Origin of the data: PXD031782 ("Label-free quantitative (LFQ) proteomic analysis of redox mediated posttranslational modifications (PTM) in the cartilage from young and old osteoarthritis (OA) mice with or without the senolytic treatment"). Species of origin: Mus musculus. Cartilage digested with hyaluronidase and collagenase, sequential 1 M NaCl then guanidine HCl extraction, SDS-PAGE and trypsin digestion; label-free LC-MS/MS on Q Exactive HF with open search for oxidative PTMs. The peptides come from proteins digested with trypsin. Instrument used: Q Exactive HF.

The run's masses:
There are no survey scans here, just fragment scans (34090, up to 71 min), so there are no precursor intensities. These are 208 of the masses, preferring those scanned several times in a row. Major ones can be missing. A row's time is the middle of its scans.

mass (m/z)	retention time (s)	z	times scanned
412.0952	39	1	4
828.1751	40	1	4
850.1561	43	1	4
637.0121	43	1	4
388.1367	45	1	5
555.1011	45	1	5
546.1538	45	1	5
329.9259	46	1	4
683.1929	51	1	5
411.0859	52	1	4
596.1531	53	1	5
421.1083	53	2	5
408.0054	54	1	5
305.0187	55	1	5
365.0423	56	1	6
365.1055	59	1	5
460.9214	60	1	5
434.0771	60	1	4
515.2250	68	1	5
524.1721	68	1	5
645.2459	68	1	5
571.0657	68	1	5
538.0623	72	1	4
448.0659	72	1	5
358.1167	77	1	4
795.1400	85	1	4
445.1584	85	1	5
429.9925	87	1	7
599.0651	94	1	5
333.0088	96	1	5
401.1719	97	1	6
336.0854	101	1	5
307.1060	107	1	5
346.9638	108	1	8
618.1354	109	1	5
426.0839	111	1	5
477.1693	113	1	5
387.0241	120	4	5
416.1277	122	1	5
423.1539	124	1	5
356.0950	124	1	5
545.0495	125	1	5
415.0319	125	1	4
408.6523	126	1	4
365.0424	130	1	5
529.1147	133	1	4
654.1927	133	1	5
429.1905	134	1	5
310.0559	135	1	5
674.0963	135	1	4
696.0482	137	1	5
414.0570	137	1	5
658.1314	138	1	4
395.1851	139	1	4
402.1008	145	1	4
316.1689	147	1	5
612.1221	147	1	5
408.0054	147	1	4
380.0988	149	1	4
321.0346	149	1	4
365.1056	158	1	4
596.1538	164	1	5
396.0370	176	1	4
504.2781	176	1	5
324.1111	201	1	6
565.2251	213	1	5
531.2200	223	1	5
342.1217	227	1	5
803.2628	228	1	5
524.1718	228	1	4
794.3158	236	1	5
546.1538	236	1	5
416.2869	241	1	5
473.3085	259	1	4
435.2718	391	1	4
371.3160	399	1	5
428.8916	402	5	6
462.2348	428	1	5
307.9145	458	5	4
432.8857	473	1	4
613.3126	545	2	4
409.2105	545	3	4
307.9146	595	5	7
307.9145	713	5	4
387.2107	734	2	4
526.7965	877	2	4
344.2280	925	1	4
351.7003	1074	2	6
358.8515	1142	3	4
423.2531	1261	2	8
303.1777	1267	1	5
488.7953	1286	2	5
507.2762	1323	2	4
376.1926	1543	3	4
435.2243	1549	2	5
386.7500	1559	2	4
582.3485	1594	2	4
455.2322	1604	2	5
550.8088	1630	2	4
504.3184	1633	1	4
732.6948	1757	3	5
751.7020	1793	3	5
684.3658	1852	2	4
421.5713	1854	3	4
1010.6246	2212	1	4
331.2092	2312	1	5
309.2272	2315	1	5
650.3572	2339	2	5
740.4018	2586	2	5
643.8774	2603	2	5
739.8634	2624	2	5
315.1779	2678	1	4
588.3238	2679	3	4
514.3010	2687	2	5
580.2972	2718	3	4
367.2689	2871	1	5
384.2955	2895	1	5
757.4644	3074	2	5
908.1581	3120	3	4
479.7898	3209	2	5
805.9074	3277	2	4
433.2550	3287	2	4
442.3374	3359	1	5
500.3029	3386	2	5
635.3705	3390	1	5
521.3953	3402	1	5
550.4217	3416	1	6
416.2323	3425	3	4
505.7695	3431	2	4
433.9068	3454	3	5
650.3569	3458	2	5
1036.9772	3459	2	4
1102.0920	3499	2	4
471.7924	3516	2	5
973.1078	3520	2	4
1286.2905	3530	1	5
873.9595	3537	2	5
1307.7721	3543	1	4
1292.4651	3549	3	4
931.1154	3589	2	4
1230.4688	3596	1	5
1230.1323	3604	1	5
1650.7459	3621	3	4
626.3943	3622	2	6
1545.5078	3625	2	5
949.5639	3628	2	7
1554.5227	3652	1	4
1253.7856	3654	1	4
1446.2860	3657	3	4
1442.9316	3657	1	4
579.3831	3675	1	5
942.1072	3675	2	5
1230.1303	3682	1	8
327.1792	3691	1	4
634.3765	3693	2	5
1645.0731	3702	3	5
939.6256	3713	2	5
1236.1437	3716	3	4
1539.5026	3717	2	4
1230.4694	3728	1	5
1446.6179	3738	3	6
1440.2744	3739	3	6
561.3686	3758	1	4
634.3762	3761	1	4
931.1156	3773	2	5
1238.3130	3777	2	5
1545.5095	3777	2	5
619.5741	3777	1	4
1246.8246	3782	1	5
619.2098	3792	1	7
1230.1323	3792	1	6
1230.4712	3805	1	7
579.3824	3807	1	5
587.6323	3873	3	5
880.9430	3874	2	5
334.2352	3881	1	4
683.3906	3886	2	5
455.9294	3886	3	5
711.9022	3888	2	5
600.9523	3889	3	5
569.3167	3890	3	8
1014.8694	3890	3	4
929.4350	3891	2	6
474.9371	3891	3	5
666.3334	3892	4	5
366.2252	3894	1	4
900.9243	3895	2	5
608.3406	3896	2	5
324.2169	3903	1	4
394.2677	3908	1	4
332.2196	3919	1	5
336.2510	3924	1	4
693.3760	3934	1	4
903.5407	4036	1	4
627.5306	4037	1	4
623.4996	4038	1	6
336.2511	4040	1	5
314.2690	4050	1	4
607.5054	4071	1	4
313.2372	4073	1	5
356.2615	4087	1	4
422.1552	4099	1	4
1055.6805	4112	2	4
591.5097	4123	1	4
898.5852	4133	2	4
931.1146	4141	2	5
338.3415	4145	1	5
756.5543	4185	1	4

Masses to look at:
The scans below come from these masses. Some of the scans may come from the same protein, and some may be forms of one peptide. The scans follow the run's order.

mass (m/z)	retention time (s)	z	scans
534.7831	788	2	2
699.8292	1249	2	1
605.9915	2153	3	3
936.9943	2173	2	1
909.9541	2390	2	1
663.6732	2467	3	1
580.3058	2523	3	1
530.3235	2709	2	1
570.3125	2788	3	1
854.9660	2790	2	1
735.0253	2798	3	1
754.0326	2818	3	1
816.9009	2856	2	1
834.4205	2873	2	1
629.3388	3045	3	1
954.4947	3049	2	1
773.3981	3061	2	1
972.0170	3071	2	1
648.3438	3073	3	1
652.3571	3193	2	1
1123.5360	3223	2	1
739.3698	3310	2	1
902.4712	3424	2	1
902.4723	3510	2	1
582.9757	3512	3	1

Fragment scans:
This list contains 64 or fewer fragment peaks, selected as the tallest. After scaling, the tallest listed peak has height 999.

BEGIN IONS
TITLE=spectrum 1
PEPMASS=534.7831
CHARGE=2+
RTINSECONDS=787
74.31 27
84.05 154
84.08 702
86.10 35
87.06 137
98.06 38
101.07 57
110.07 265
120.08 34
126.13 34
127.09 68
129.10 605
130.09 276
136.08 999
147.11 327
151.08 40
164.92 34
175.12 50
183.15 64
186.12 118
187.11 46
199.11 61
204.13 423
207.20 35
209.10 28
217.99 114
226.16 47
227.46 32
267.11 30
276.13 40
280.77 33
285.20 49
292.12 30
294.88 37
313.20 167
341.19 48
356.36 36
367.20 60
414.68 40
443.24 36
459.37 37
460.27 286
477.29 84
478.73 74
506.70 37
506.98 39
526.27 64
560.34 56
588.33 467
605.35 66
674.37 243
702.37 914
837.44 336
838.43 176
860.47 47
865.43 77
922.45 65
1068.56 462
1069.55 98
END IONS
Candidates, best first:
1. (cam)-RVFQNYGK | favoured, 70%
2. something unlisted | outside chance, 30%
From: Annexin A1 (Anxa1, P10107), if the peptide is right
Labelled peaks:
m/z 136.08: imm. Y
m/z 702.37: b(5)
m/z 84.08: imm. K-17
m/z 129.10: y(1)-18
m/z 588.33: b(4)
m/z 1068.56: precursor
m/z 204.13: y(2)
m/z 837.44: a(6)
m/z 147.11: y(1)
m/z 460.27: b(3)
m/z 130.09: y(1)-17
m/z 674.37: a(5)
m/z 313.20: b(2)
m/z 84.05: imm. Q-17
m/z 87.06: imm. N
m/z 186.12: y(2)-18
m/z 865.43: b(6)
m/z 922.45: b(7)
m/z 526.27: precursor-17^2+
m/z 367.20: y(3)
m/z 101.07: imm. Q
m/z 560.34: a(4)
m/z 285.20: a(2)
m/z 187.11: y(2)-17
m/z 276.13: int. FQ
m/z 443.24: b(3)-17
m/z 120.08: imm. F

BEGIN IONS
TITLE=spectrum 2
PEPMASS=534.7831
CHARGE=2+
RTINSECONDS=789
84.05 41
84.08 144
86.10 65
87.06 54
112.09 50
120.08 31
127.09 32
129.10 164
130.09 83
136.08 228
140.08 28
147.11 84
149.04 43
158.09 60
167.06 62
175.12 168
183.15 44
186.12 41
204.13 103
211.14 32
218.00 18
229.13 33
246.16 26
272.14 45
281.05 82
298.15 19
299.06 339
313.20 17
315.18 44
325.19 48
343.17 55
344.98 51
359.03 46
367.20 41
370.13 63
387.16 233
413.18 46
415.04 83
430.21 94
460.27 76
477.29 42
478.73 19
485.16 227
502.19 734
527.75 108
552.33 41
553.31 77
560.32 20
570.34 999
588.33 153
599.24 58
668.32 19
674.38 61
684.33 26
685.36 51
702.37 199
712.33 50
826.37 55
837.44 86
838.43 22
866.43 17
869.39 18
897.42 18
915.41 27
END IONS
Candidates, best first:
1. (cam)-RVFQNYGK | favoured, 65%
2. something unlisted | outside chance, 35%
From: Annexin A1 (Anxa1, P10107), if the peptide is right
Labelled peaks:
m/z 136.08: imm. Y
m/z 702.37: b(5)
m/z 129.10: y(1)-18
m/z 588.33: b(4)
m/z 84.08: imm. K-17
m/z 204.13: y(2)
m/z 147.11: y(1)
m/z 130.09: y(1)-17
m/z 460.27: b(3)
m/z 674.38: a(5)
m/z 343.17: b(5)-17^2+
m/z 87.06: imm. N
m/z 112.09: imm. R-17
m/z 367.20: y(3)
m/z 84.05: imm. Q-17
m/z 186.12: y(2)-18
m/z 120.08: imm. F
m/z 313.20: b(2)

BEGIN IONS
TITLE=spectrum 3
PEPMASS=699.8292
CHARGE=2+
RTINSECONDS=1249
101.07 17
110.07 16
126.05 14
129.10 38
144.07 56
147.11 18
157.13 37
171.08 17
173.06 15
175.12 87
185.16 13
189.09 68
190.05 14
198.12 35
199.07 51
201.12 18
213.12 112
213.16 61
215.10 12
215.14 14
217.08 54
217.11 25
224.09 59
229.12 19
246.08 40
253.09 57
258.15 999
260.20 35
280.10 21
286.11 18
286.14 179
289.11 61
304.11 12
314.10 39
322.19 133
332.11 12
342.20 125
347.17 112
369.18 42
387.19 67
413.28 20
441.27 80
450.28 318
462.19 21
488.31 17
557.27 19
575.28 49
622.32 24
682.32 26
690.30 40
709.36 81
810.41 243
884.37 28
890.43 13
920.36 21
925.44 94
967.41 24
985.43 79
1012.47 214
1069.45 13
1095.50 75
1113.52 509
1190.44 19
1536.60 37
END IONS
Candidates, best first:
1. (cam)-DITSDTSGDFRK | favoured, 75%
2. D(cam)ITSDTSGDFRK | outside chance, 10%
3. something unlisted | outside chance, 15%
From: Annexin A1 (Anxa1, P10107)
Labelled peaks (best match):
m/z 258.15: a(2)
m/z 1113.52: y(10)
m/z 450.28: y(3)
m/z 810.41: y(7)
m/z 1012.47: y(9)
m/z 286.14: b(2)
m/z 925.44: y(8)
m/z 709.36: y(6)
m/z 1095.50: y(10)-18
m/z 189.09: int. TS
m/z 387.19: b(3)
m/z 217.08: int. DT
m/z 199.07: int. DT-18
m/z 369.18: b(3)-18
m/z 690.30: b(6)
m/z 129.10: y(1)-18
m/z 622.32: y(5)
m/z 557.27: y(10)^2+
m/z 147.11: y(1)
m/z 286.11: int. TSD-18
m/z 171.08: int. TS-18
m/z 173.06: b(1)
m/z 215.14: int. IT
m/z 304.11: int. TSD

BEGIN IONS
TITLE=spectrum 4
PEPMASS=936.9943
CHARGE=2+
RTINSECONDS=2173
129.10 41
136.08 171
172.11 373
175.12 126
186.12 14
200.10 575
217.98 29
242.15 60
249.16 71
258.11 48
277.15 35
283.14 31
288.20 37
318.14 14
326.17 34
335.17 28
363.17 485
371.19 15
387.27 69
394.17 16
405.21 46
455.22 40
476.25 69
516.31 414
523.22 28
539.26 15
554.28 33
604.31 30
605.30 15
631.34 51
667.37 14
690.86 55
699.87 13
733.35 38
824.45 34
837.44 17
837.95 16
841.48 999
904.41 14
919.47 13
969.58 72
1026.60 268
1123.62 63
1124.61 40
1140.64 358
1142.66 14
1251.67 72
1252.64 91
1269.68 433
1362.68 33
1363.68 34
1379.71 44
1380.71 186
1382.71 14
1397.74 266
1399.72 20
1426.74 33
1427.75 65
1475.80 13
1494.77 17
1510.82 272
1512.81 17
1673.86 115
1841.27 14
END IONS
Candidates, best first:
1. (cam)-AAYLQENGKPLDEVLR | favoured, 70%
2. something unlisted | outside chance, 30%
From: Annexin A1 (Anxa1, P10107), if the peptide is right
Labelled peaks:
m/z 841.48: y(7)
m/z 200.10: b(2)
m/z 363.17: b(3)
m/z 1269.68: y(11)
m/z 516.31: y(4)
m/z 172.11: a(2)
m/z 1140.64: y(10)
m/z 1510.82: y(13)
m/z 1026.60: y(9)
m/z 1397.74: y(12)
m/z 1380.71: y(12)-17
m/z 136.08: imm. Y
m/z 175.12: y(1)
m/z 1252.64: y(11)-17
m/z 969.58: y(8)
m/z 1251.67: y(11)-18
m/z 249.16: int. YL-28
m/z 387.27: y(3)
m/z 476.25: b(4)
m/z 1123.62: y(10)-17
m/z 242.15: int. LQ
m/z 690.86: y(12)-17^2+
m/z 631.34: y(5)
m/z 258.11: int. QE
m/z 405.21: int. YLQ
m/z 455.22: int. PLDE
m/z 733.35: b(6)
m/z 288.20: y(2)
m/z 277.15: int. YL
m/z 326.17: int. PLD
m/z 824.45: y(7)-17
m/z 554.28: int. PLDEV
m/z 604.31: b(5)
m/z 335.17: a(3)
m/z 837.44: y(14)^2+
m/z 371.19: int. LQE
m/z 904.41: b(8)
m/z 667.37: int. PLDEVL
m/z 186.12: int. GK

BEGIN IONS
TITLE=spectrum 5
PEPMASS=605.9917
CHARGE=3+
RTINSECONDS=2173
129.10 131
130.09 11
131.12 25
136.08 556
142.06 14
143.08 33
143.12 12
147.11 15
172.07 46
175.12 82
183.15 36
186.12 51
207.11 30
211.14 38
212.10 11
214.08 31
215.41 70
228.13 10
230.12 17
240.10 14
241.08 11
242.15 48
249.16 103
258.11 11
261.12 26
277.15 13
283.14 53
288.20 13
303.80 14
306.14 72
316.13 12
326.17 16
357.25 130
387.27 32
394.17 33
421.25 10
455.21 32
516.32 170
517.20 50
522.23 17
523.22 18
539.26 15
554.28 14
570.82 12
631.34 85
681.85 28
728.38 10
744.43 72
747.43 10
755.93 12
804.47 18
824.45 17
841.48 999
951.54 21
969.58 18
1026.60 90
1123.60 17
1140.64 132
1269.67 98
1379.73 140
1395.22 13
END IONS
Candidates, best first:
1. AAYLQENGKPLDEVLR | secure, 99%
From: Annexin A1 (Anxa1, P10107)
Labelled peaks:
m/z 841.48: y(7)
m/z 136.08: imm. Y
m/z 516.32: y(4)
m/z 1379.73: y(12)-18
m/z 1140.64: y(10)
m/z 249.16: int. YL-28
m/z 1269.67: y(11)
m/z 1026.60: y(9)
m/z 631.34: y(5)
m/z 175.12: y(1)
m/z 306.14: b(3)
m/z 744.43: y(6)
m/z 186.12: int. GK
m/z 242.15: int. LQ
m/z 172.07: int. NG
m/z 211.14: int. PL
m/z 183.15: int. PL-28
m/z 143.08: b(2)
m/z 387.27: y(3)
m/z 455.21: int. PLDE
m/z 969.58: y(8)
m/z 230.12: int. QE-28
m/z 824.45: y(7)-17
m/z 1123.60: y(10)-17
m/z 326.17: int. PLD
m/z 240.10: int. QE-18
m/z 554.28: int. PLDEV
m/z 277.15: int. YL
m/z 288.20: y(2)
m/z 755.93: y(13)^2+
m/z 570.82: y(10)^2+
m/z 258.11: int. QE
m/z 421.25: y(7)^2+

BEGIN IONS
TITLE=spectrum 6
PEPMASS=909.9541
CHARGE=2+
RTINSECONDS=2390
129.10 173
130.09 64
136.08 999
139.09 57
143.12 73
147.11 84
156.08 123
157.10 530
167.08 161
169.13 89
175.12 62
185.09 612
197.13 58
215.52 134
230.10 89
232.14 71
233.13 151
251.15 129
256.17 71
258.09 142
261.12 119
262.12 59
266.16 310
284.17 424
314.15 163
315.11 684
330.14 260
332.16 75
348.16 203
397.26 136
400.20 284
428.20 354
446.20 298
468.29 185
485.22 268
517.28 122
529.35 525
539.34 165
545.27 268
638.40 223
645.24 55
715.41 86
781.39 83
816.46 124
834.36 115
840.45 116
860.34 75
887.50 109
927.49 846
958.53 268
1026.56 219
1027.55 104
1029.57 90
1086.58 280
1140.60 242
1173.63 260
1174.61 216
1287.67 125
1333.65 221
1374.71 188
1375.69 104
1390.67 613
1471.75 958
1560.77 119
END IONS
Candidates, best first:
1. SPYPSFNVSSDVAALHK | secure, 99%
From: Annexin A1 (Anxa1, P10107)
Labelled peaks:
m/z 136.08: imm. Y
m/z 1471.75: y(14)
m/z 927.49: y(9)
m/z 185.09: b(2)
m/z 157.10: a(2)
m/z 284.17: y(2)
m/z 266.16: y(2)-18
m/z 446.20: int. PSFN
m/z 545.27: int. PSFNV
m/z 330.14: b(3)-18
m/z 1140.60: y(11)
m/z 638.40: y(6)
m/z 1026.56: y(10)
m/z 348.16: b(3)
m/z 1374.71: y(13)
m/z 468.29: y(4)
m/z 129.10: y(1)-18
m/z 539.34: y(5)
m/z 314.15: int. PSF-18
m/z 167.08: b(2)-18
m/z 233.13: int. PY-28
m/z 397.26: y(3)
m/z 251.15: int. LH
m/z 1287.67: y(12)
m/z 261.12: int. PY
m/z 840.45: y(8)
m/z 147.11: y(1)
m/z 332.16: int. PSF
m/z 256.17: int. AAL
m/z 130.09: y(1)-17
m/z 262.12: int. FN

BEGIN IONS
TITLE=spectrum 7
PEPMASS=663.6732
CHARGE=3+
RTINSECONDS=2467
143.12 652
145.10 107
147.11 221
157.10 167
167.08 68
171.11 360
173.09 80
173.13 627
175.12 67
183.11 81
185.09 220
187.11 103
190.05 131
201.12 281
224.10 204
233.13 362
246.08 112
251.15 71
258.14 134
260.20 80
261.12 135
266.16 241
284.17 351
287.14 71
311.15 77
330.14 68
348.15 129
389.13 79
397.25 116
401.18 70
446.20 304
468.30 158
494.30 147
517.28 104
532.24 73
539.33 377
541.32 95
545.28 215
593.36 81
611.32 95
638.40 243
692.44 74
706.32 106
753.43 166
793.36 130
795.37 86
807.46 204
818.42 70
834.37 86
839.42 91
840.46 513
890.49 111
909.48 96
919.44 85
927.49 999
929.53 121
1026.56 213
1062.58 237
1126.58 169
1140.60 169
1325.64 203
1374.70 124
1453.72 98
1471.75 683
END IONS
Relative to scan 6, this peptide measures about 170.10 Da heavier. Recurring here: that scan's y(5), y(6), y(8), y(9), y(10), y(11), y(13) and y(14).
Candidates, best first:
1. AVSPYPSFNVSSDVAALHK | secure, 99%
From: Annexin A1 (Anxa1, P10107)
Labelled peaks:
m/z 927.49: y(9)
m/z 1471.75: y(14)
m/z 143.12: a(2)
m/z 840.46: y(8)
m/z 539.33: y(5)
m/z 233.13: int. PY-28
m/z 171.11: b(2)
m/z 284.17: y(2)
m/z 446.20: int. PSFN
m/z 638.40: y(6)
m/z 266.16: y(2)-18
m/z 147.11: y(1)
m/z 185.09: int. SP
m/z 545.28: int. PSFNV
m/z 1026.56: y(10)
m/z 1140.60: y(11)
m/z 157.10: int. SP-28
m/z 753.43: y(7)
m/z 468.30: y(4)
m/z 261.12: int. PY
m/z 258.14: b(3)
m/z 348.15: int. SPY
m/z 1374.70: y(13)
m/z 397.25: y(3)
m/z 706.32: int. PYPSFN
m/z 187.11: int. VS
m/z 909.48: y(9)-18
m/z 251.15: int. LH
m/z 167.08: int. SP-18
m/z 330.14: int. SPY-18

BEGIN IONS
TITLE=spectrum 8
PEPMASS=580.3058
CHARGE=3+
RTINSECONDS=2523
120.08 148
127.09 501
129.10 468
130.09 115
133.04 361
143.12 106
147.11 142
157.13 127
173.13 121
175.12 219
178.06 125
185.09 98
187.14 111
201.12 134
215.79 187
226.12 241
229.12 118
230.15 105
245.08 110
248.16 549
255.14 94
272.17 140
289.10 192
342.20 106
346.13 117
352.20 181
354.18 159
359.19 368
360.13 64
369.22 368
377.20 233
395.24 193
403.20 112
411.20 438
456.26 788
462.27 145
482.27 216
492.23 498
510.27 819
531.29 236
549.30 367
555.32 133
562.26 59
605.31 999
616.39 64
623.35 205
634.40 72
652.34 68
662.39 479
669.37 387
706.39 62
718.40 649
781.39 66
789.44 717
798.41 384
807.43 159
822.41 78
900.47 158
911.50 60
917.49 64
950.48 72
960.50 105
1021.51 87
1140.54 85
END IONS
Candidates, best first:
1. KYGISLC(cam)QAILDETK | secure, 99%
From: Annexin A1 (Anxa1, P10107)
Labelled peaks:
m/z 605.31: y(5)
m/z 789.44: y(7)
m/z 718.40: y(6)
m/z 248.16: y(2)
m/z 492.23: y(4)
m/z 662.39: b(6)
m/z 129.10: y(1)-18
m/z 359.19: y(3)-18
m/z 549.30: b(5)
m/z 133.04: imm. C(cam)
m/z 531.29: b(5)-18
m/z 377.20: y(3)
m/z 289.10: int. C(cam)Q
m/z 900.47: y(8)-17
m/z 462.27: b(4)
m/z 147.11: y(1)
m/z 201.12: int. IS
m/z 173.13: int. IS-28
m/z 229.12: int. LD
m/z 346.13: int. DET
m/z 130.09: y(1)-17
m/z 403.20: b(7)-17^2+
m/z 245.08: int. DE
m/z 342.20: int. ILD
m/z 230.15: y(2)-18
m/z 1021.51: b(9)
m/z 822.41: b(7)
m/z 950.48: b(8)
m/z 634.40: a(6)
m/z 360.13: int. C(cam)QA
m/z 917.49: y(8)

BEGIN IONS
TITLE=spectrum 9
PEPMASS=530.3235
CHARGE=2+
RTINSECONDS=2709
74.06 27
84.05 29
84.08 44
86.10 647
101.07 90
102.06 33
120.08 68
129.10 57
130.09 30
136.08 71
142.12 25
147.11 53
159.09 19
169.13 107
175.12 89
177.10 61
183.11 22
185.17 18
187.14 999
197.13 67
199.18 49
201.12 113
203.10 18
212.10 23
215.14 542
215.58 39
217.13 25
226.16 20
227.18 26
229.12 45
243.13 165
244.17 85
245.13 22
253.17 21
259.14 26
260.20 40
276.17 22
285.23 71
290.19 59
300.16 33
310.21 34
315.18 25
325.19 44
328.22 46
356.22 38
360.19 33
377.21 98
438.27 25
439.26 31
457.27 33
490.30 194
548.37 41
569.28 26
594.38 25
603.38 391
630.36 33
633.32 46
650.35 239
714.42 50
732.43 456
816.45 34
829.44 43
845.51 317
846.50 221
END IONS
Candidates, best first:
1. TLIEILTTR | secure, 99%
From: Annexin A1 (Anxa1, P10107)
Labelled peaks:
m/z 187.14: a(2)
m/z 86.10: imm. L/I
m/z 215.14: b(2)
m/z 732.43: y(6)
m/z 603.38: y(5)
m/z 845.51: y(7)
m/z 490.30: y(4)
m/z 243.13: int. IE
m/z 377.21: y(3)
m/z 175.12: y(1)
m/z 197.13: b(2)-18
m/z 714.42: y(6)-18
m/z 199.18: int. LI-28
m/z 328.22: b(3)
m/z 356.22: int. LIE
m/z 310.21: b(3)-18
m/z 457.27: b(4)
m/z 360.19: y(3)-17
m/z 102.06: imm. E
m/z 84.05: imm. E-18
m/z 74.06: a(1)
m/z 227.18: int. LI
m/z 259.14: y(2)-17
m/z 276.17: y(2)
m/z 203.10: int. TT

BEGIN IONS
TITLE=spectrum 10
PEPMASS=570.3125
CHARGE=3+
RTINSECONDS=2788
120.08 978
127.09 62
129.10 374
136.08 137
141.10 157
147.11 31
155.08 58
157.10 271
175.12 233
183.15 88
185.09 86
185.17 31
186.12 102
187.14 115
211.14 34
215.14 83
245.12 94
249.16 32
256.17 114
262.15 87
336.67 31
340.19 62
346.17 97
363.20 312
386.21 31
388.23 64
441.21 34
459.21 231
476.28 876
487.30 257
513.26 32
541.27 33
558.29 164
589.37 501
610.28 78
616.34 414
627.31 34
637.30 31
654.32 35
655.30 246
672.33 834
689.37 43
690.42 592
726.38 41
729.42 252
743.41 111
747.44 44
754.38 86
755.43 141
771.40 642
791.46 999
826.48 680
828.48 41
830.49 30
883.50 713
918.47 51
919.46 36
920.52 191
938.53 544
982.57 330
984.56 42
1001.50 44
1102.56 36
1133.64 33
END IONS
Candidates, best first:
1. (cam)-KGTDVNVFTTILTSR | outside chance, 35%
2. KGTD(cam)VNVFTTILTSR | outside chance, 20%
3. something unlisted | uncertain, 45%
From: Annexin A1 (Anxa1, P10107), if the peptide is right
Labelled peaks (best match):
m/z 791.46: y(7)
m/z 120.08: imm. F
m/z 476.28: y(4)
m/z 672.33: b(6)
m/z 771.40: b(7)
m/z 690.42: y(6)
m/z 938.53: y(8)
m/z 589.37: y(5)
m/z 363.20: y(3)
m/z 655.30: b(6)-17
m/z 175.12: y(1)
m/z 920.52: y(8)-18
m/z 558.29: b(5)
m/z 187.14: int. TI-28
m/z 743.41: a(7)
m/z 186.12: b(1)
m/z 346.17: y(3)-17
m/z 245.12: y(2)-17
m/z 262.15: y(2)
m/z 754.38: b(7)-17
m/z 215.14: int. TI
m/z 918.47: b(8)
m/z 1001.50: b(9)-18
m/z 1102.56: b(10)-18
m/z 654.32: b(6)-18
m/z 441.21: b(4)-18
m/z 1133.64: y(10)-18
m/z 336.67: b(6)^2+
m/z 386.21: b(7)^2+

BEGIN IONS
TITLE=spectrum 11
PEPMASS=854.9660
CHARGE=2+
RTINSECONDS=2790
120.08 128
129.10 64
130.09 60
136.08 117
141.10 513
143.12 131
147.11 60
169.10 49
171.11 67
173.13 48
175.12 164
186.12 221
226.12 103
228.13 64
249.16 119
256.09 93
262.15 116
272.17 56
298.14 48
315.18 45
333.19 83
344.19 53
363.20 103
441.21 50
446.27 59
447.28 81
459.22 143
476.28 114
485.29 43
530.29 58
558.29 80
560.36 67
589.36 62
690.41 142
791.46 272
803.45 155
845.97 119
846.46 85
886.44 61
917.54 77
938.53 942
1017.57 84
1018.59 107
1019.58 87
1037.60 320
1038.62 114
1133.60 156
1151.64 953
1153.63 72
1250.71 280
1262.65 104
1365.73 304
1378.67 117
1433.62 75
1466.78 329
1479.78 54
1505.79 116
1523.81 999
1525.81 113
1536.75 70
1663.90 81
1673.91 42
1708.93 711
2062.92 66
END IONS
Candidates, best first:
1. (cam)-KGTDVNVFTTILTSR | probable, 90%
From: Annexin A1 (Anxa1, P10107)
Labelled peaks:
m/z 1523.81: y(14)
m/z 1151.64: y(10)
m/z 938.53: y(8)
m/z 1708.93: precursor
m/z 1466.78: y(13)
m/z 1037.60: y(9)
m/z 1365.73: y(12)
m/z 1250.71: y(11)
m/z 791.46: y(7)
m/z 186.12: b(1)
m/z 175.12: y(1)
m/z 459.22: b(4)
m/z 690.41: y(6)
m/z 120.08: imm. F
m/z 845.97: precursor-18^2+
m/z 1505.79: y(14)-18
m/z 262.15: y(2)
m/z 476.28: y(4)
m/z 226.12: b(2)-17
m/z 363.20: y(3)
m/z 846.46: precursor-17^2+
m/z 558.29: b(5)
m/z 589.36: y(5)
m/z 530.29: a(5)
m/z 344.19: b(3)
m/z 441.21: b(4)-18

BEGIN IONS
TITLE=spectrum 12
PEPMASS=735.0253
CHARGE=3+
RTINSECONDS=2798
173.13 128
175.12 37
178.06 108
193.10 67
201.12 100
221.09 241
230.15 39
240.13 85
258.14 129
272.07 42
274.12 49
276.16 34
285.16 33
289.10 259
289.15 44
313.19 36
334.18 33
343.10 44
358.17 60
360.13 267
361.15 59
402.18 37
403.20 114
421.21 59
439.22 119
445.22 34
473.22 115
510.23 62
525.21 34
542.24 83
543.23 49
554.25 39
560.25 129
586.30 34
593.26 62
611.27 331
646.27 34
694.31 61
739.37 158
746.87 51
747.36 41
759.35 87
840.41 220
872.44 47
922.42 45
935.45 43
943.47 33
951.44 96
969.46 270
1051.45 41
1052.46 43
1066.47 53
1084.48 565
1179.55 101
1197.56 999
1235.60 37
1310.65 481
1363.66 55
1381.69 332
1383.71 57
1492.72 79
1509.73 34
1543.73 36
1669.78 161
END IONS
Candidates, best first:
1. YGISLC(cam)QAILDETKGDYEK | secure, 99%
From: Annexin A1 (Anxa1, P10107)
Labelled peaks:
m/z 1197.56: y(10)
m/z 1084.48: y(9)
m/z 1310.65: y(11)
m/z 1381.69: y(12)
m/z 611.27: y(5)
m/z 969.46: y(8)
m/z 360.13: int. C(cam)QA
m/z 289.10: int. C(cam)Q
m/z 221.09: b(2)
m/z 840.41: y(7)
m/z 1669.78: y(14)
m/z 739.37: y(6)
m/z 258.14: y(2)-18
m/z 173.13: int. IS-28
m/z 439.22: y(3)
m/z 473.22: int. LC(cam)QA
m/z 403.20: b(4)-18
m/z 1179.55: y(10)-18
m/z 201.12: int. IS
m/z 951.44: y(8)-18
m/z 1492.72: y(13)-17
m/z 193.10: a(2)
m/z 593.26: y(5)-18
m/z 421.21: b(4)
m/z 1363.66: b(12)
m/z 1066.47: y(9)-18
m/z 746.87: y(13)-17^2+
m/z 274.12: int. LC(cam)
m/z 935.45: y(16)^2+
m/z 230.15: int. TK
m/z 554.25: y(4)
m/z 402.18: int. LC(cam)Q
m/z 313.19: int. QAI
m/z 276.16: y(2)
m/z 1509.73: y(13)
m/z 334.18: b(3)

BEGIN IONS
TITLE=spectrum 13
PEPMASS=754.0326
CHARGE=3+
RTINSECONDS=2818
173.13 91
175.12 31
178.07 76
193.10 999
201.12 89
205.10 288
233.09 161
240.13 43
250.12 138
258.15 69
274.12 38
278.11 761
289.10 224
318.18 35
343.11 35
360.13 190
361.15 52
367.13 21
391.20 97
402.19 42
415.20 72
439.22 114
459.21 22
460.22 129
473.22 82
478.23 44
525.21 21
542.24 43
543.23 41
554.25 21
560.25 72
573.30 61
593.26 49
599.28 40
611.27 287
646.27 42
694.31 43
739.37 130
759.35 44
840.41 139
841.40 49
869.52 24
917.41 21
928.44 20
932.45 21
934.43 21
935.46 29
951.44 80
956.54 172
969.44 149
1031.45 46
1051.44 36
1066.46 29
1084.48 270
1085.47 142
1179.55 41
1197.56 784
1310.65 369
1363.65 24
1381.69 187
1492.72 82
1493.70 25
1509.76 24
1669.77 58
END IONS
Relative to scan 12, this peptide measures about 57.02 Da heavier. Shared peaks include that scan's y(8), y(9), y(10), y(11), y(12), y(13), y(14) and y(16)^2+. Shifted by that mass: scan 12's b(2) to 278.11, b(3) to 391.20, b(4) to 478.23.
Candidates, best first:
1. (cam)-YGISLC(cam)QAILDETKGDYEK | favoured, 70%
2. something unlisted | outside chance, 30%
From: Annexin A1 (Anxa1, P10107), if the peptide is right
Labelled peaks:
m/z 193.10: a(1)
m/z 1197.56: y(10)
m/z 278.11: b(2)
m/z 1310.65: y(11)
m/z 611.27: y(5)
m/z 1084.48: y(9)
m/z 289.10: int. C(cam)Q
m/z 360.13: int. C(cam)QA
m/z 1381.69: y(12)
m/z 969.44: y(8)
m/z 840.41: y(7)
m/z 250.12: a(2)
m/z 739.37: y(6)
m/z 460.22: b(4)-18
m/z 439.22: y(3)
m/z 391.20: b(3)
m/z 173.13: int. IS-28
m/z 201.12: int. IS
m/z 473.22: int. LC(cam)QA
m/z 1492.72: y(13)-17
m/z 951.44: y(8)-18
m/z 258.15: y(2)-18
m/z 573.30: b(5)-18
m/z 1669.77: y(14)
m/z 593.26: y(5)-18
m/z 478.23: b(4)
m/z 1179.55: y(10)-18
m/z 599.28: y(10)^2+
m/z 274.12: int. LC(cam)
m/z 1066.46: y(9)-18
m/z 935.46: y(16)^2+
m/z 1509.76: y(13)
m/z 459.21: int. LDET
m/z 554.25: y(4)

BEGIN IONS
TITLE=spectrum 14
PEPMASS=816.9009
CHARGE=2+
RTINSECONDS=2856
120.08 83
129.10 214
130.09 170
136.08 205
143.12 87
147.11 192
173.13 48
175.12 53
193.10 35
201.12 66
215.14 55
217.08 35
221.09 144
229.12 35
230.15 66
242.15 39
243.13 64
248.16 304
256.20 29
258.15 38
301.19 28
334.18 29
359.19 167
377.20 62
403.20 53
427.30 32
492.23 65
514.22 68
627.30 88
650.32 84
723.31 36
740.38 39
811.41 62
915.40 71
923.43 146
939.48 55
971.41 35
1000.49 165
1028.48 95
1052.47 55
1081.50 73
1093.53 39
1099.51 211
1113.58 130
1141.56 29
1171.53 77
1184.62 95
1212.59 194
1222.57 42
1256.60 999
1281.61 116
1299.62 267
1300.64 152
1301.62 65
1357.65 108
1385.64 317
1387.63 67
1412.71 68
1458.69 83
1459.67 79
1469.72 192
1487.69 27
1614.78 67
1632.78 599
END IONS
Relative to scan 8, the neutral mass is about 106.11 Da lighter. Recurring here: that scan's y(1), y(2) and y(3).
Candidates, best first:
1. YGISLC(cam)QAILDETK plus a sodium ion in place of a proton (+21.982 Da), site not determined | probable, 90%
From: Annexin A1 (Anxa1, P10107)
Labelled peaks:
m/z 1256.60: b(11)
m/z 1385.64: b(12)
m/z 248.16: y(2)
m/z 1299.62: y(11)
m/z 129.10: y(1)-18
m/z 1099.51: y(9)
m/z 136.08: imm. Y
m/z 1212.59: y(10)
m/z 147.11: y(1)
m/z 1469.72: y(13)
m/z 130.09: y(1)-17
m/z 359.19: y(3)-18
m/z 221.09: b(2)
m/z 1281.61: y(11)-18
m/z 1357.65: a(12)
m/z 627.30: y(5)
m/z 650.32: y(11)^2+
m/z 1081.50: y(9)-18
m/z 1412.71: y(12)
m/z 514.22: y(4)
m/z 201.12: int. IS
m/z 230.15: y(2)-18
m/z 377.20: y(3)
m/z 939.48: y(8)
m/z 403.20: b(4)-18
m/z 173.13: int. IS-28
m/z 740.38: y(6)
m/z 258.15: int. GIS
m/z 193.10: a(2)
m/z 334.18: b(3)

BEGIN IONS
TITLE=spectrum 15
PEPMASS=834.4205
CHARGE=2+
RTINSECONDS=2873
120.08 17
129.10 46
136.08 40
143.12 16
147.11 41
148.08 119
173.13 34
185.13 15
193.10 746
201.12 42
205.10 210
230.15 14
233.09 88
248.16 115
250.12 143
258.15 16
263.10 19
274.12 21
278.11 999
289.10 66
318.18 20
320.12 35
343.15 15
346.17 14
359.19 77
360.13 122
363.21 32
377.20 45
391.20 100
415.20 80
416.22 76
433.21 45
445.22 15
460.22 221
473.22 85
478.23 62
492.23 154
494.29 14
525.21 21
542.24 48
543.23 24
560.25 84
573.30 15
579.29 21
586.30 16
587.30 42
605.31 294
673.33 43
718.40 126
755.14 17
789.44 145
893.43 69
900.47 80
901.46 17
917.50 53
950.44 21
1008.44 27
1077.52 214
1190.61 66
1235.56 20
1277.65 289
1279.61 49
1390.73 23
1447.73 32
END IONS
Against scan 14, this peptide measures about 35.04 Da heavier. Recurring here: that scan's y(1), y(2) and y(3).
Candidates, best first:
1. (cam)-YGISLC(cam)QAILDETK | favoured, 70%
2. something unlisted | outside chance, 30%
From: Annexin A1 (Anxa1, P10107), if the peptide is right
Labelled peaks:
m/z 278.11: b(2)
m/z 193.10: a(1)
m/z 605.31: y(5)
m/z 1277.65: y(11)
m/z 460.22: b(4)-18
m/z 1077.52: y(9)
m/z 492.23: y(4)
m/z 789.44: y(7)
m/z 250.12: a(2)
m/z 718.40: y(6)
m/z 360.13: int. C(cam)QA
m/z 248.16: y(2)
m/z 391.20: b(3)
m/z 473.22: int. LC(cam)QA
m/z 900.47: y(8)-17
m/z 359.19: y(3)-18
m/z 289.10: int. C(cam)Q
m/z 1190.61: y(10)
m/z 478.23: b(4)
m/z 917.50: y(8)
m/z 129.10: y(1)-18
m/z 377.20: y(3)
m/z 201.12: int. IS
m/z 587.30: y(5)-18
m/z 147.11: y(1)
m/z 136.08: imm. Y
m/z 173.13: int. IS-28
m/z 363.21: a(3)
m/z 1390.73: y(12)
m/z 274.12: int. LC(cam)
m/z 950.44: b(8)
m/z 258.15: int. GIS
m/z 185.13: int. AI
m/z 573.30: b(5)-18
m/z 230.15: y(2)-18

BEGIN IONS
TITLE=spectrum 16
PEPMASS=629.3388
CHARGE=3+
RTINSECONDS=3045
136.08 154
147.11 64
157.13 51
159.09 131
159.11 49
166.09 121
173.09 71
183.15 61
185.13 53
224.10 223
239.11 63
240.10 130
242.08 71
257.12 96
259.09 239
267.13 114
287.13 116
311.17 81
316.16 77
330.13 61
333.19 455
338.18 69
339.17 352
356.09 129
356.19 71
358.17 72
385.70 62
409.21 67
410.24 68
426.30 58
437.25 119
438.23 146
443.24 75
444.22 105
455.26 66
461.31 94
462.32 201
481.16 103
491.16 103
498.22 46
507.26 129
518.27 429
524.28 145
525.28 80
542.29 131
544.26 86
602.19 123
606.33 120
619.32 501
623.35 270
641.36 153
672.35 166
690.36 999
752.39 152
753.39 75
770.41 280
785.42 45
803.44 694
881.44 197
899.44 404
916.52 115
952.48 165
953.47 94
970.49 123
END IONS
Candidates, best first:
1. QQVVSVEEALLATGQWK | secure, 99%
From: Thrombospondin-1 (Thbs1, P35441)
Labelled peaks:
m/z 690.36: y(6)
m/z 803.44: y(7)
m/z 619.32: y(5)
m/z 333.19: y(2)
m/z 518.27: y(4)
m/z 899.44: b(8)
m/z 339.17: b(3)-17
m/z 770.41: b(7)
m/z 623.35: b(6)-18
m/z 259.09: int. EE
m/z 881.44: b(8)-18
m/z 672.35: y(6)-18
m/z 952.48: b(9)-18
m/z 641.36: b(6)
m/z 752.39: b(7)-18
m/z 438.23: b(4)-17
m/z 524.28: b(5)-18
m/z 159.09: imm. W
m/z 542.29: b(5)
m/z 240.10: b(2)-17
m/z 970.49: b(9)
m/z 437.25: b(4)-18
m/z 287.13: int. TGQ
m/z 916.52: y(8)
m/z 444.22: y(3)-17
m/z 257.12: b(2)
m/z 953.47: b(9)-17
m/z 316.16: y(2)-17
m/z 753.39: b(7)-17
m/z 173.09: int. AT
m/z 356.19: b(3)
m/z 338.18: b(3)-18
m/z 455.26: b(4)
m/z 147.11: y(1)
m/z 239.11: b(2)-18
m/z 330.13: int. EEA
m/z 185.13: int. AL
m/z 157.13: int. AL-28
m/z 785.42: y(7)-18

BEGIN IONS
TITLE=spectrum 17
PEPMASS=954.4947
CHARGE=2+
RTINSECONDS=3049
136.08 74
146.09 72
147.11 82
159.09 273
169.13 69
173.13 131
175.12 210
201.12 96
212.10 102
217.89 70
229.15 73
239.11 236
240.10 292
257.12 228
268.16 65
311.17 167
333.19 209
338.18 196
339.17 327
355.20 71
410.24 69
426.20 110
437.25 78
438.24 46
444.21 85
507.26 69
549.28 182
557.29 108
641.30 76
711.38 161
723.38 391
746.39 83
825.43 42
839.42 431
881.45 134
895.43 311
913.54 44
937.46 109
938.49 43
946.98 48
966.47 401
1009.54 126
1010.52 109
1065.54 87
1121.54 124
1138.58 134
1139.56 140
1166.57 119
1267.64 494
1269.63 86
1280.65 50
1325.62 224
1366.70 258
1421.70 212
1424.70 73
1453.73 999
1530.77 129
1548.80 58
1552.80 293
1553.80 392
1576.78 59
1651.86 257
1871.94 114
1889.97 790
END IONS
Candidates, best first: no reliable match

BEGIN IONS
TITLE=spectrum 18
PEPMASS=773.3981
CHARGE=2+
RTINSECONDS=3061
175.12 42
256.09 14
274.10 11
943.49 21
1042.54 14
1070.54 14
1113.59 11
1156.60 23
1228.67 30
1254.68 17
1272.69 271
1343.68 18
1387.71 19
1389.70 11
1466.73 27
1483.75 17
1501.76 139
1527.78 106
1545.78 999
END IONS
Candidates, best first: not identified

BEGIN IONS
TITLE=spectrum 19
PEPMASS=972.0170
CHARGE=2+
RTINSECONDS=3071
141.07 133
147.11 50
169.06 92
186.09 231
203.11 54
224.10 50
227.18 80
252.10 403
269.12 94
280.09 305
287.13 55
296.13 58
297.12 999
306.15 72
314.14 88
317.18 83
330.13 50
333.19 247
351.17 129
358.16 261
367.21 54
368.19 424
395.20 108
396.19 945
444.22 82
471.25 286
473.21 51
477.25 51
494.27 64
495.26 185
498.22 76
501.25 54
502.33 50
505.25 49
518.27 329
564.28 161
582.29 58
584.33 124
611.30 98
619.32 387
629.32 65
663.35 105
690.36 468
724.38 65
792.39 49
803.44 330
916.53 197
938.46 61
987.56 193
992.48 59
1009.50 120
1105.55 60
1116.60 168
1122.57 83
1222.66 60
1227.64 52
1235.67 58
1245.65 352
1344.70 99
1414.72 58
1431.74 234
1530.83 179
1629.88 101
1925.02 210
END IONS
Candidates, best first: no peptide assigned

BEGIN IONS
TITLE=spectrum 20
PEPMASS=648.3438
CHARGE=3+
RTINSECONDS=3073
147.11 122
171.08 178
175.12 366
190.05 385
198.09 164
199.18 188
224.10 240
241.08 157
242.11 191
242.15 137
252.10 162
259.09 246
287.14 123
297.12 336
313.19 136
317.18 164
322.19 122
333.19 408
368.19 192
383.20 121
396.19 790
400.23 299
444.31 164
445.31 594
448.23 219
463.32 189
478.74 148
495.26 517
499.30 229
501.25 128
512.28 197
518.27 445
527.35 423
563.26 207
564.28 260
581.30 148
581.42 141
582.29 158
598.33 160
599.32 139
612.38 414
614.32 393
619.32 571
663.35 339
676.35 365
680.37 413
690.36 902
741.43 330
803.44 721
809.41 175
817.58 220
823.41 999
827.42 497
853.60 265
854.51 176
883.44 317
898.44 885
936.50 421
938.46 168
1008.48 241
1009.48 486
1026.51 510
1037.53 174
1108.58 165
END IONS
Candidates, best first:
1. (cam)-QQVVSVEEALLATGQWK | outside chance, 25%
2. something unlisted | favoured, 75%
From: Thrombospondin-1 (Thbs1, P35441), if the peptide is right
Labelled peaks:
m/z 690.36: y(6)
m/z 396.19: b(3)-17
m/z 803.44: y(7)
m/z 619.32: y(5)
m/z 495.26: b(4)-17
m/z 827.42: b(7)
m/z 518.27: y(4)
m/z 680.37: b(6)-18
m/z 333.19: y(2)
m/z 614.32: y(11)-18^2+
m/z 297.12: b(2)-17
m/z 512.28: b(4)
m/z 809.41: b(7)-18
m/z 938.46: b(8)-18
m/z 582.29: b(5)-17
m/z 581.30: b(5)-18
m/z 599.32: b(5)
m/z 501.25: y(4)-17
m/z 287.14: int. TGQ
m/z 147.11: y(1)

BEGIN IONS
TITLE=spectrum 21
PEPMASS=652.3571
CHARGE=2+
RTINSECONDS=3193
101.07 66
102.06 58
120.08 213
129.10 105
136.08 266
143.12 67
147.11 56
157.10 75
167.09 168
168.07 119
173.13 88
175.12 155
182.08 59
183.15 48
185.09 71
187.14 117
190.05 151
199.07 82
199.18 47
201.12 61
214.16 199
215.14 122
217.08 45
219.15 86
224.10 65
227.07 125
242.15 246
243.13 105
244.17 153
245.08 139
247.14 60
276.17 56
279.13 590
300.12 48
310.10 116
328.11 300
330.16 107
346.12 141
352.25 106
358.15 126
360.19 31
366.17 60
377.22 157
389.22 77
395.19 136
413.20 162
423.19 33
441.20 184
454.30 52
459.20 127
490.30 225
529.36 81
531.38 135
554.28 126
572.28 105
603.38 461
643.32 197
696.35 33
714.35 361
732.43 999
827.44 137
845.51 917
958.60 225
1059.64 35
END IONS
Relative to scan 9, the neutral mass is about 244.07 Da heavier. Recurring here: scan 9's y(1), y(2), y(3), y(4), y(5), y(6) and y(7). Shifted by that mass: that scan's b(2) to 459.20 (b(4) here).
Candidates, best first:
1. EDTLIEILTTR | secure, 99%
From: Annexin A1 (Anxa1, P10107)
Labelled peaks:
m/z 732.43: y(6)
m/z 845.51: y(7)
m/z 603.38: y(5)
m/z 328.11: b(3)-18
m/z 490.30: y(4)
m/z 958.60: y(8)
m/z 441.20: b(4)-18
m/z 377.22: y(3)
m/z 175.12: y(1)
m/z 346.12: b(3)
m/z 245.08: b(2)
m/z 459.20: b(4)
m/z 554.28: b(5)-18
m/z 227.07: b(2)-18
m/z 215.14: int. TL
m/z 187.14: int. TL-28
m/z 243.13: int. IE
m/z 102.06: a(1)
m/z 276.17: y(2)
m/z 217.08: a(2)
m/z 1059.64: y(9)
m/z 360.19: y(3)-17

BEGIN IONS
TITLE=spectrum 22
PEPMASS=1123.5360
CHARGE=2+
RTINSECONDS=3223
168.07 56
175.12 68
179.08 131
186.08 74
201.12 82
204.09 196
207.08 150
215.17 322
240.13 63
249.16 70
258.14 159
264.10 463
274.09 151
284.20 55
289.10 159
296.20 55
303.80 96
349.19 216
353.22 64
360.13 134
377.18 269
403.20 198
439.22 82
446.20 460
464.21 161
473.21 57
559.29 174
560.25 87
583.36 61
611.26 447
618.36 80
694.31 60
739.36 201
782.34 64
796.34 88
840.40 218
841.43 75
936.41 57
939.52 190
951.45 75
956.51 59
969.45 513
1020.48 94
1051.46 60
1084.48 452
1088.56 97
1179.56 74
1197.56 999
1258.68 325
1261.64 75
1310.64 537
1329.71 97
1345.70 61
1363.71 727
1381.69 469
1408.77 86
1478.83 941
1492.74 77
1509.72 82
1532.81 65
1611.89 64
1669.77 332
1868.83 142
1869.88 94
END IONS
Relative to scan 12, this peptide measures about 43.00 Da heavier. Recurring here: scan 12's y(7), y(8), y(9), y(10), y(11), y(12), y(13) and y(14). Moved by the same mass: that scan's b(2) to 264.10, b(3) to 377.18, b(4) to 464.21.
Candidates, best first:
1. (carb)-YGISLC(cam)QAILDETKGDYEK | probable, 90%
From: Annexin A1 (Anxa1, P10107)
Labelled peaks:
m/z 1197.56: y(10)
m/z 1310.64: y(11)
m/z 969.45: y(8)
m/z 1381.69: y(12)
m/z 264.10: b(2)
m/z 446.20: b(4)-18
m/z 1084.48: y(9)
m/z 611.26: y(5)
m/z 1669.77: y(14)
m/z 377.18: b(3)
m/z 840.40: y(7)
m/z 349.19: a(3)
m/z 739.36: y(6)
m/z 559.29: b(5)-18
m/z 464.21: b(4)
m/z 258.14: y(2)-18
m/z 289.10: int. C(cam)Q
m/z 207.08: b(1)
m/z 179.08: a(1)
m/z 1869.88: y(16)
m/z 1509.72: y(13)
m/z 439.22: y(3)
m/z 201.12: int. IS
m/z 951.45: y(8)-18
m/z 1179.56: y(10)-18
m/z 473.21: int. LC(cam)QA
m/z 936.41: b(8)

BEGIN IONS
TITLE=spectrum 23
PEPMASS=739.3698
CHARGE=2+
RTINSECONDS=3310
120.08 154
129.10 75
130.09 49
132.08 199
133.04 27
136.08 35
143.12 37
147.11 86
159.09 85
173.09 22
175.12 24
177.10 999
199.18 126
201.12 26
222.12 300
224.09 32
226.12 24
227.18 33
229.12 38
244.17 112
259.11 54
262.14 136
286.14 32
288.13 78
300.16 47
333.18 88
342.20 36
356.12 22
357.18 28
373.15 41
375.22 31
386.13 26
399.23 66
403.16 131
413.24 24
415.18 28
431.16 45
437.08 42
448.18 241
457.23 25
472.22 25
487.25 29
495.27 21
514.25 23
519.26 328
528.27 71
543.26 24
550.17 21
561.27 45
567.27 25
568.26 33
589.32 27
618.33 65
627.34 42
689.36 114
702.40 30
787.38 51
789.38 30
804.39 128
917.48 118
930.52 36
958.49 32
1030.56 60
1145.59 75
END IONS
Candidates, best first:
1. (cam)-FQDLLDAVWADK | favoured, 70%
2. something unlisted | outside chance, 30%
From: Thrombospondin-1 (Thbs1, P35441), if the peptide is right
Labelled peaks:
m/z 177.10: a(1)
m/z 519.26: y(4)
m/z 448.18: b(3)
m/z 120.08: imm. F
m/z 262.14: y(2)
m/z 804.39: y(7)
m/z 199.18: int. LL-28
m/z 917.48: y(8)
m/z 689.36: y(6)
m/z 333.18: y(3)
m/z 147.11: y(1)
m/z 159.09: imm. W
m/z 129.10: y(1)-18
m/z 1145.59: y(10)
m/z 399.23: int. LDAV
m/z 618.33: y(5)
m/z 1030.56: y(9)
m/z 130.09: y(1)-17
m/z 300.16: int. LDA
m/z 431.16: b(3)-17
m/z 561.27: b(4)
m/z 373.15: int. WAD
m/z 229.12: int. DL
m/z 342.20: int. DLL
m/z 227.18: int. LL
m/z 286.14: int. DAV
m/z 789.38: b(6)
m/z 201.12: int. DL-28
m/z 457.23: int. DLLD
m/z 472.22: int. DAVW
m/z 543.26: b(4)-18
m/z 413.24: int. LLDA

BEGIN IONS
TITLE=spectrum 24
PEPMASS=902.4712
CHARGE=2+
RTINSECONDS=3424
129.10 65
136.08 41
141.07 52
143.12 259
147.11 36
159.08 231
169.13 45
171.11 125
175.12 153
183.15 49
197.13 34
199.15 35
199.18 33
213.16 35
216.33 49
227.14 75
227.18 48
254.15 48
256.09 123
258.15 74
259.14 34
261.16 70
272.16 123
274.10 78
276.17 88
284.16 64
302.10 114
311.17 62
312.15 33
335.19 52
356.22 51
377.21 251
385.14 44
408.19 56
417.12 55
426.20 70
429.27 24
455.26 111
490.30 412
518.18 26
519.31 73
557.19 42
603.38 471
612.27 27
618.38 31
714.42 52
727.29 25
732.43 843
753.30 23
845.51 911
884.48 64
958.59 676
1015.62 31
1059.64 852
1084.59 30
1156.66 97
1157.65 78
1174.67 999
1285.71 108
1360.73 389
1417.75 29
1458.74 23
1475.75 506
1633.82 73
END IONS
Relative to scan 21, this peptide measures about 500.23 Da heavier. The peaks in common include scan 21's y(2), y(3), y(4), y(5), y(6), y(7), y(8) and y(9).
Candidates, best first:
1. GLGTDE(cam)DTLIEILTTR | probable, 90%
From: Annexin A1 (Anxa1, P10107)
Labelled peaks:
m/z 1174.67: y(10)
m/z 845.51: y(7)
m/z 1059.64: y(9)
m/z 732.43: y(6)
m/z 958.59: y(8)
m/z 1475.75: y(12)
m/z 603.38: y(5)
m/z 490.30: y(4)
m/z 1360.73: y(11)
m/z 143.12: a(2)
m/z 377.21: y(3)
m/z 159.08: int. GT
m/z 175.12: y(1)
m/z 171.11: b(2)
m/z 272.16: int. LGT
m/z 256.09: int. GTD-18
m/z 302.10: int. DE(cam)
m/z 1156.66: y(10)-18
m/z 276.17: y(2)
m/z 274.10: int. GTD
m/z 1157.65: y(10)-17
m/z 1633.82: y(14)
m/z 426.20: b(5)-18
m/z 311.17: b(4)-18
m/z 417.12: int. DE(cam)D
m/z 141.07: int. GT-18
m/z 714.42: y(6)-18
m/z 356.22: int. LIE
m/z 254.15: int. LGT-18
m/z 227.18: int. LI
m/z 259.14: y(2)-17
m/z 199.18: int. LI-28
m/z 612.27: b(6)-18
m/z 518.18: int. TDE(cam)D
m/z 727.29: b(7)-18
m/z 429.27: int. ILTT
m/z 1458.74: y(12)-17

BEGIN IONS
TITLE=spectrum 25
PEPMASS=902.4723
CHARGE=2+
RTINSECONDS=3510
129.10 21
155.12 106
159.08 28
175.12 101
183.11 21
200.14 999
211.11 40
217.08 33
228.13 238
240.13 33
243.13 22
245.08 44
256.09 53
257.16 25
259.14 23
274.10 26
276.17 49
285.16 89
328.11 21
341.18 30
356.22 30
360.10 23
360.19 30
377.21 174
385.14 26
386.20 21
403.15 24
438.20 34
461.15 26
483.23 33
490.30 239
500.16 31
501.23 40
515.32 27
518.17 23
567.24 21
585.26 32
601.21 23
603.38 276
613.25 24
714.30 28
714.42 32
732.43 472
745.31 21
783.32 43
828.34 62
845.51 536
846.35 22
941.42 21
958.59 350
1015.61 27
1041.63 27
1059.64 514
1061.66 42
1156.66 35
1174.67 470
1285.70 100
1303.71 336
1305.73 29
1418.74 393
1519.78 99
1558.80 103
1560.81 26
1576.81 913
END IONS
Same precursor as scan 24. A modification may sit on another residue here, which would move the fragments between the two sites. The peaks in common include scan 24's y(3), y(4), y(5), y(6), y(7), y(8), y(9) and y(10).
Candidates, best first:
1. (cam)-GLGTDEDTLIEILTTR | uncertain, 60%
2. something unlisted | uncertain, 40%
From: Annexin A1 (Anxa1, P10107), if the peptide is right
Labelled peaks:
m/z 200.14: a(2)
m/z 1576.81: y(14)
m/z 845.51: y(7)
m/z 1059.64: y(9)
m/z 732.43: y(6)
m/z 1174.67: y(10)
m/z 1418.74: y(12)
m/z 958.59: y(8)
m/z 1303.71: y(11)
m/z 603.38: y(5)
m/z 490.30: y(4)
m/z 228.13: b(2)
m/z 377.21: y(3)
m/z 1558.80: y(14)-18
m/z 175.12: y(1)
m/z 1285.70: y(11)-18
m/z 1519.78: y(13)
m/z 285.16: b(3)
m/z 828.34: b(8)-18
m/z 256.09: int. GTD-18
m/z 276.17: y(2)
m/z 245.08: int. DE
m/z 501.23: b(5)
m/z 1156.66: y(10)-18
m/z 217.08: int. TD
m/z 483.23: b(5)-18
m/z 714.42: y(6)-18
m/z 360.19: y(3)-17
m/z 356.22: int. LIE
m/z 159.08: int. GT
m/z 1041.63: y(9)-18
m/z 461.15: int. TDED
m/z 274.10: int. GTD
m/z 257.16: a(3)
m/z 403.15: int. GTDE
m/z 360.10: int. DED
m/z 259.14: y(2)-17
m/z 243.13: int. IE
m/z 846.35: b(8)
m/z 386.20: b(4)
m/z 745.31: b(7)
m/z 941.42: b(9)-18

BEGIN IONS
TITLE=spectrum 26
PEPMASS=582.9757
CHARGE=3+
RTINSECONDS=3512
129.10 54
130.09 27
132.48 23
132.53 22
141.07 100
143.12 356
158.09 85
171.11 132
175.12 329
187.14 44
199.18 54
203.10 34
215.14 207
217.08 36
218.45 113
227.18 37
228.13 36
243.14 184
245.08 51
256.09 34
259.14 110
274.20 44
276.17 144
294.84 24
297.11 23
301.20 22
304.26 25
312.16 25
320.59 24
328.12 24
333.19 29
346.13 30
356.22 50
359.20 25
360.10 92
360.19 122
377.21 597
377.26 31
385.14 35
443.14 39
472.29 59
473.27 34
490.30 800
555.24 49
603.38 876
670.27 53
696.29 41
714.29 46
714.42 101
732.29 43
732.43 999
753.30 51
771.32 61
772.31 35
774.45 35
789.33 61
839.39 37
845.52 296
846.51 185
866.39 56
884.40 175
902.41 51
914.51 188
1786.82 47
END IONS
Against scan 24, the neutral mass is about 57.02 Da lighter. The peaks in common include that scan's b(2), y(1), y(2), y(3), y(4), y(5) and y(6).
Candidates, best first:
1. GLGTDEDTLIEILTTR | secure, 99%
From: Annexin A1 (Anxa1, P10107)
Labelled peaks:
m/z 732.43: y(6)
m/z 603.38: y(5)
m/z 490.30: y(4)
m/z 377.21: y(3)
m/z 143.12: a(2)
m/z 175.12: y(1)
m/z 215.14: int. TL
m/z 243.14: int. IE
m/z 884.40: b(9)-18
m/z 276.17: y(2)
m/z 171.11: b(2)
m/z 360.19: y(3)-17
m/z 259.14: y(2)-17
m/z 714.42: y(6)-18
m/z 360.10: int. DED
m/z 158.09: y(1)-17
m/z 789.33: b(8)
m/z 771.32: b(8)-18
m/z 472.29: y(4)-18
m/z 199.18: int. LI-28
m/z 670.27: b(7)-18
m/z 245.08: int. DE
m/z 902.41: b(9)
m/z 356.22: int. LIE
m/z 555.24: b(6)-18
m/z 187.14: int. TL-28
m/z 227.18: int. LI
m/z 228.13: b(3)
m/z 217.08: int. TD
m/z 473.27: y(4)-17
m/z 203.10: int. TT
m/z 359.20: y(3)-18

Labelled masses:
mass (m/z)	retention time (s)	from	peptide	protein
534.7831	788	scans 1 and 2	(cam)-RVFQNYGK (uncertain)	Anxa1, if the peptide is right
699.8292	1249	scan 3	(cam)-DITSDTSGDFRK (site uncertain)	Anxa1
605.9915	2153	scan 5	AAYLQENGKPLDEVLR	Anxa1
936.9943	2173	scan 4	(cam)-AAYLQENGKPLDEVLR (uncertain)	Anxa1, if the peptide is right
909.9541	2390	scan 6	SPYPSFNVSSDVAALHK	Anxa1
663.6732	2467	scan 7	AVSPYPSFNVSSDVAALHK	Anxa1
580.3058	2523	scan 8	KYGISLC(cam)QAILDETK	Anxa1
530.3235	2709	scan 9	TLIEILTTR	Anxa1
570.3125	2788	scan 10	(cam)-KGTDVNVFTTILTSR (only a guess)	Anxa1, if the peptide is right
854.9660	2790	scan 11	(cam)-KGTDVNVFTTILTSR	Anxa1
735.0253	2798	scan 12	YGISLC(cam)QAILDETKGDYEK	Anxa1
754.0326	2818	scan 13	(cam)-YGISLC(cam)QAILDETKGDYEK (uncertain)	Anxa1, if the peptide is right
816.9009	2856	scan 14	YGISLC(cam)QAILDETK, carrying a sodium ion in place of a proton (+21.982 Da) at an undetermined site	Anxa1
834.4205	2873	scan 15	(cam)-YGISLC(cam)QAILDETK (uncertain)	Anxa1, if the peptide is right
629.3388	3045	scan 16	QQVVSVEEALLATGQWK	Thbs1
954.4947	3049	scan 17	unknown	-
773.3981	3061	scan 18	unknown	-
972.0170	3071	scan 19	unknown	-
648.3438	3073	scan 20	(cam)-QQVVSVEEALLATGQWK (only a guess)	Thbs1, if the peptide is right
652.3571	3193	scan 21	EDTLIEILTTR	Anxa1
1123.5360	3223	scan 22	(carb)-YGISLC(cam)QAILDETKGDYEK	Anxa1
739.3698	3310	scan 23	(cam)-FQDLLDAVWADK (uncertain)	Thbs1, if the peptide is right
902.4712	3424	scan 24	GLGTDE(cam)DTLIEILTTR	Anxa1
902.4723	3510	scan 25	(cam)-GLGTDEDTLIEILTTR (uncertain)	Anxa1, if the peptide is right
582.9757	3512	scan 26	GLGTDEDTLIEILTTR	Anxa1

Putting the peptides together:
- Scans 3, 5, 6, 7, 8, 9, 11, 12, 14, 21, 22, 24 and 26: 11 peptides of Annexin A1 (Anxa1, P10107). These scans cover residues 35-53, 82-97, 129-144, 167-178, 214-228 and 318-337 of its 346 residues. Scans 1, 2, 4, 10, 13, 15 and 25 may belong here too.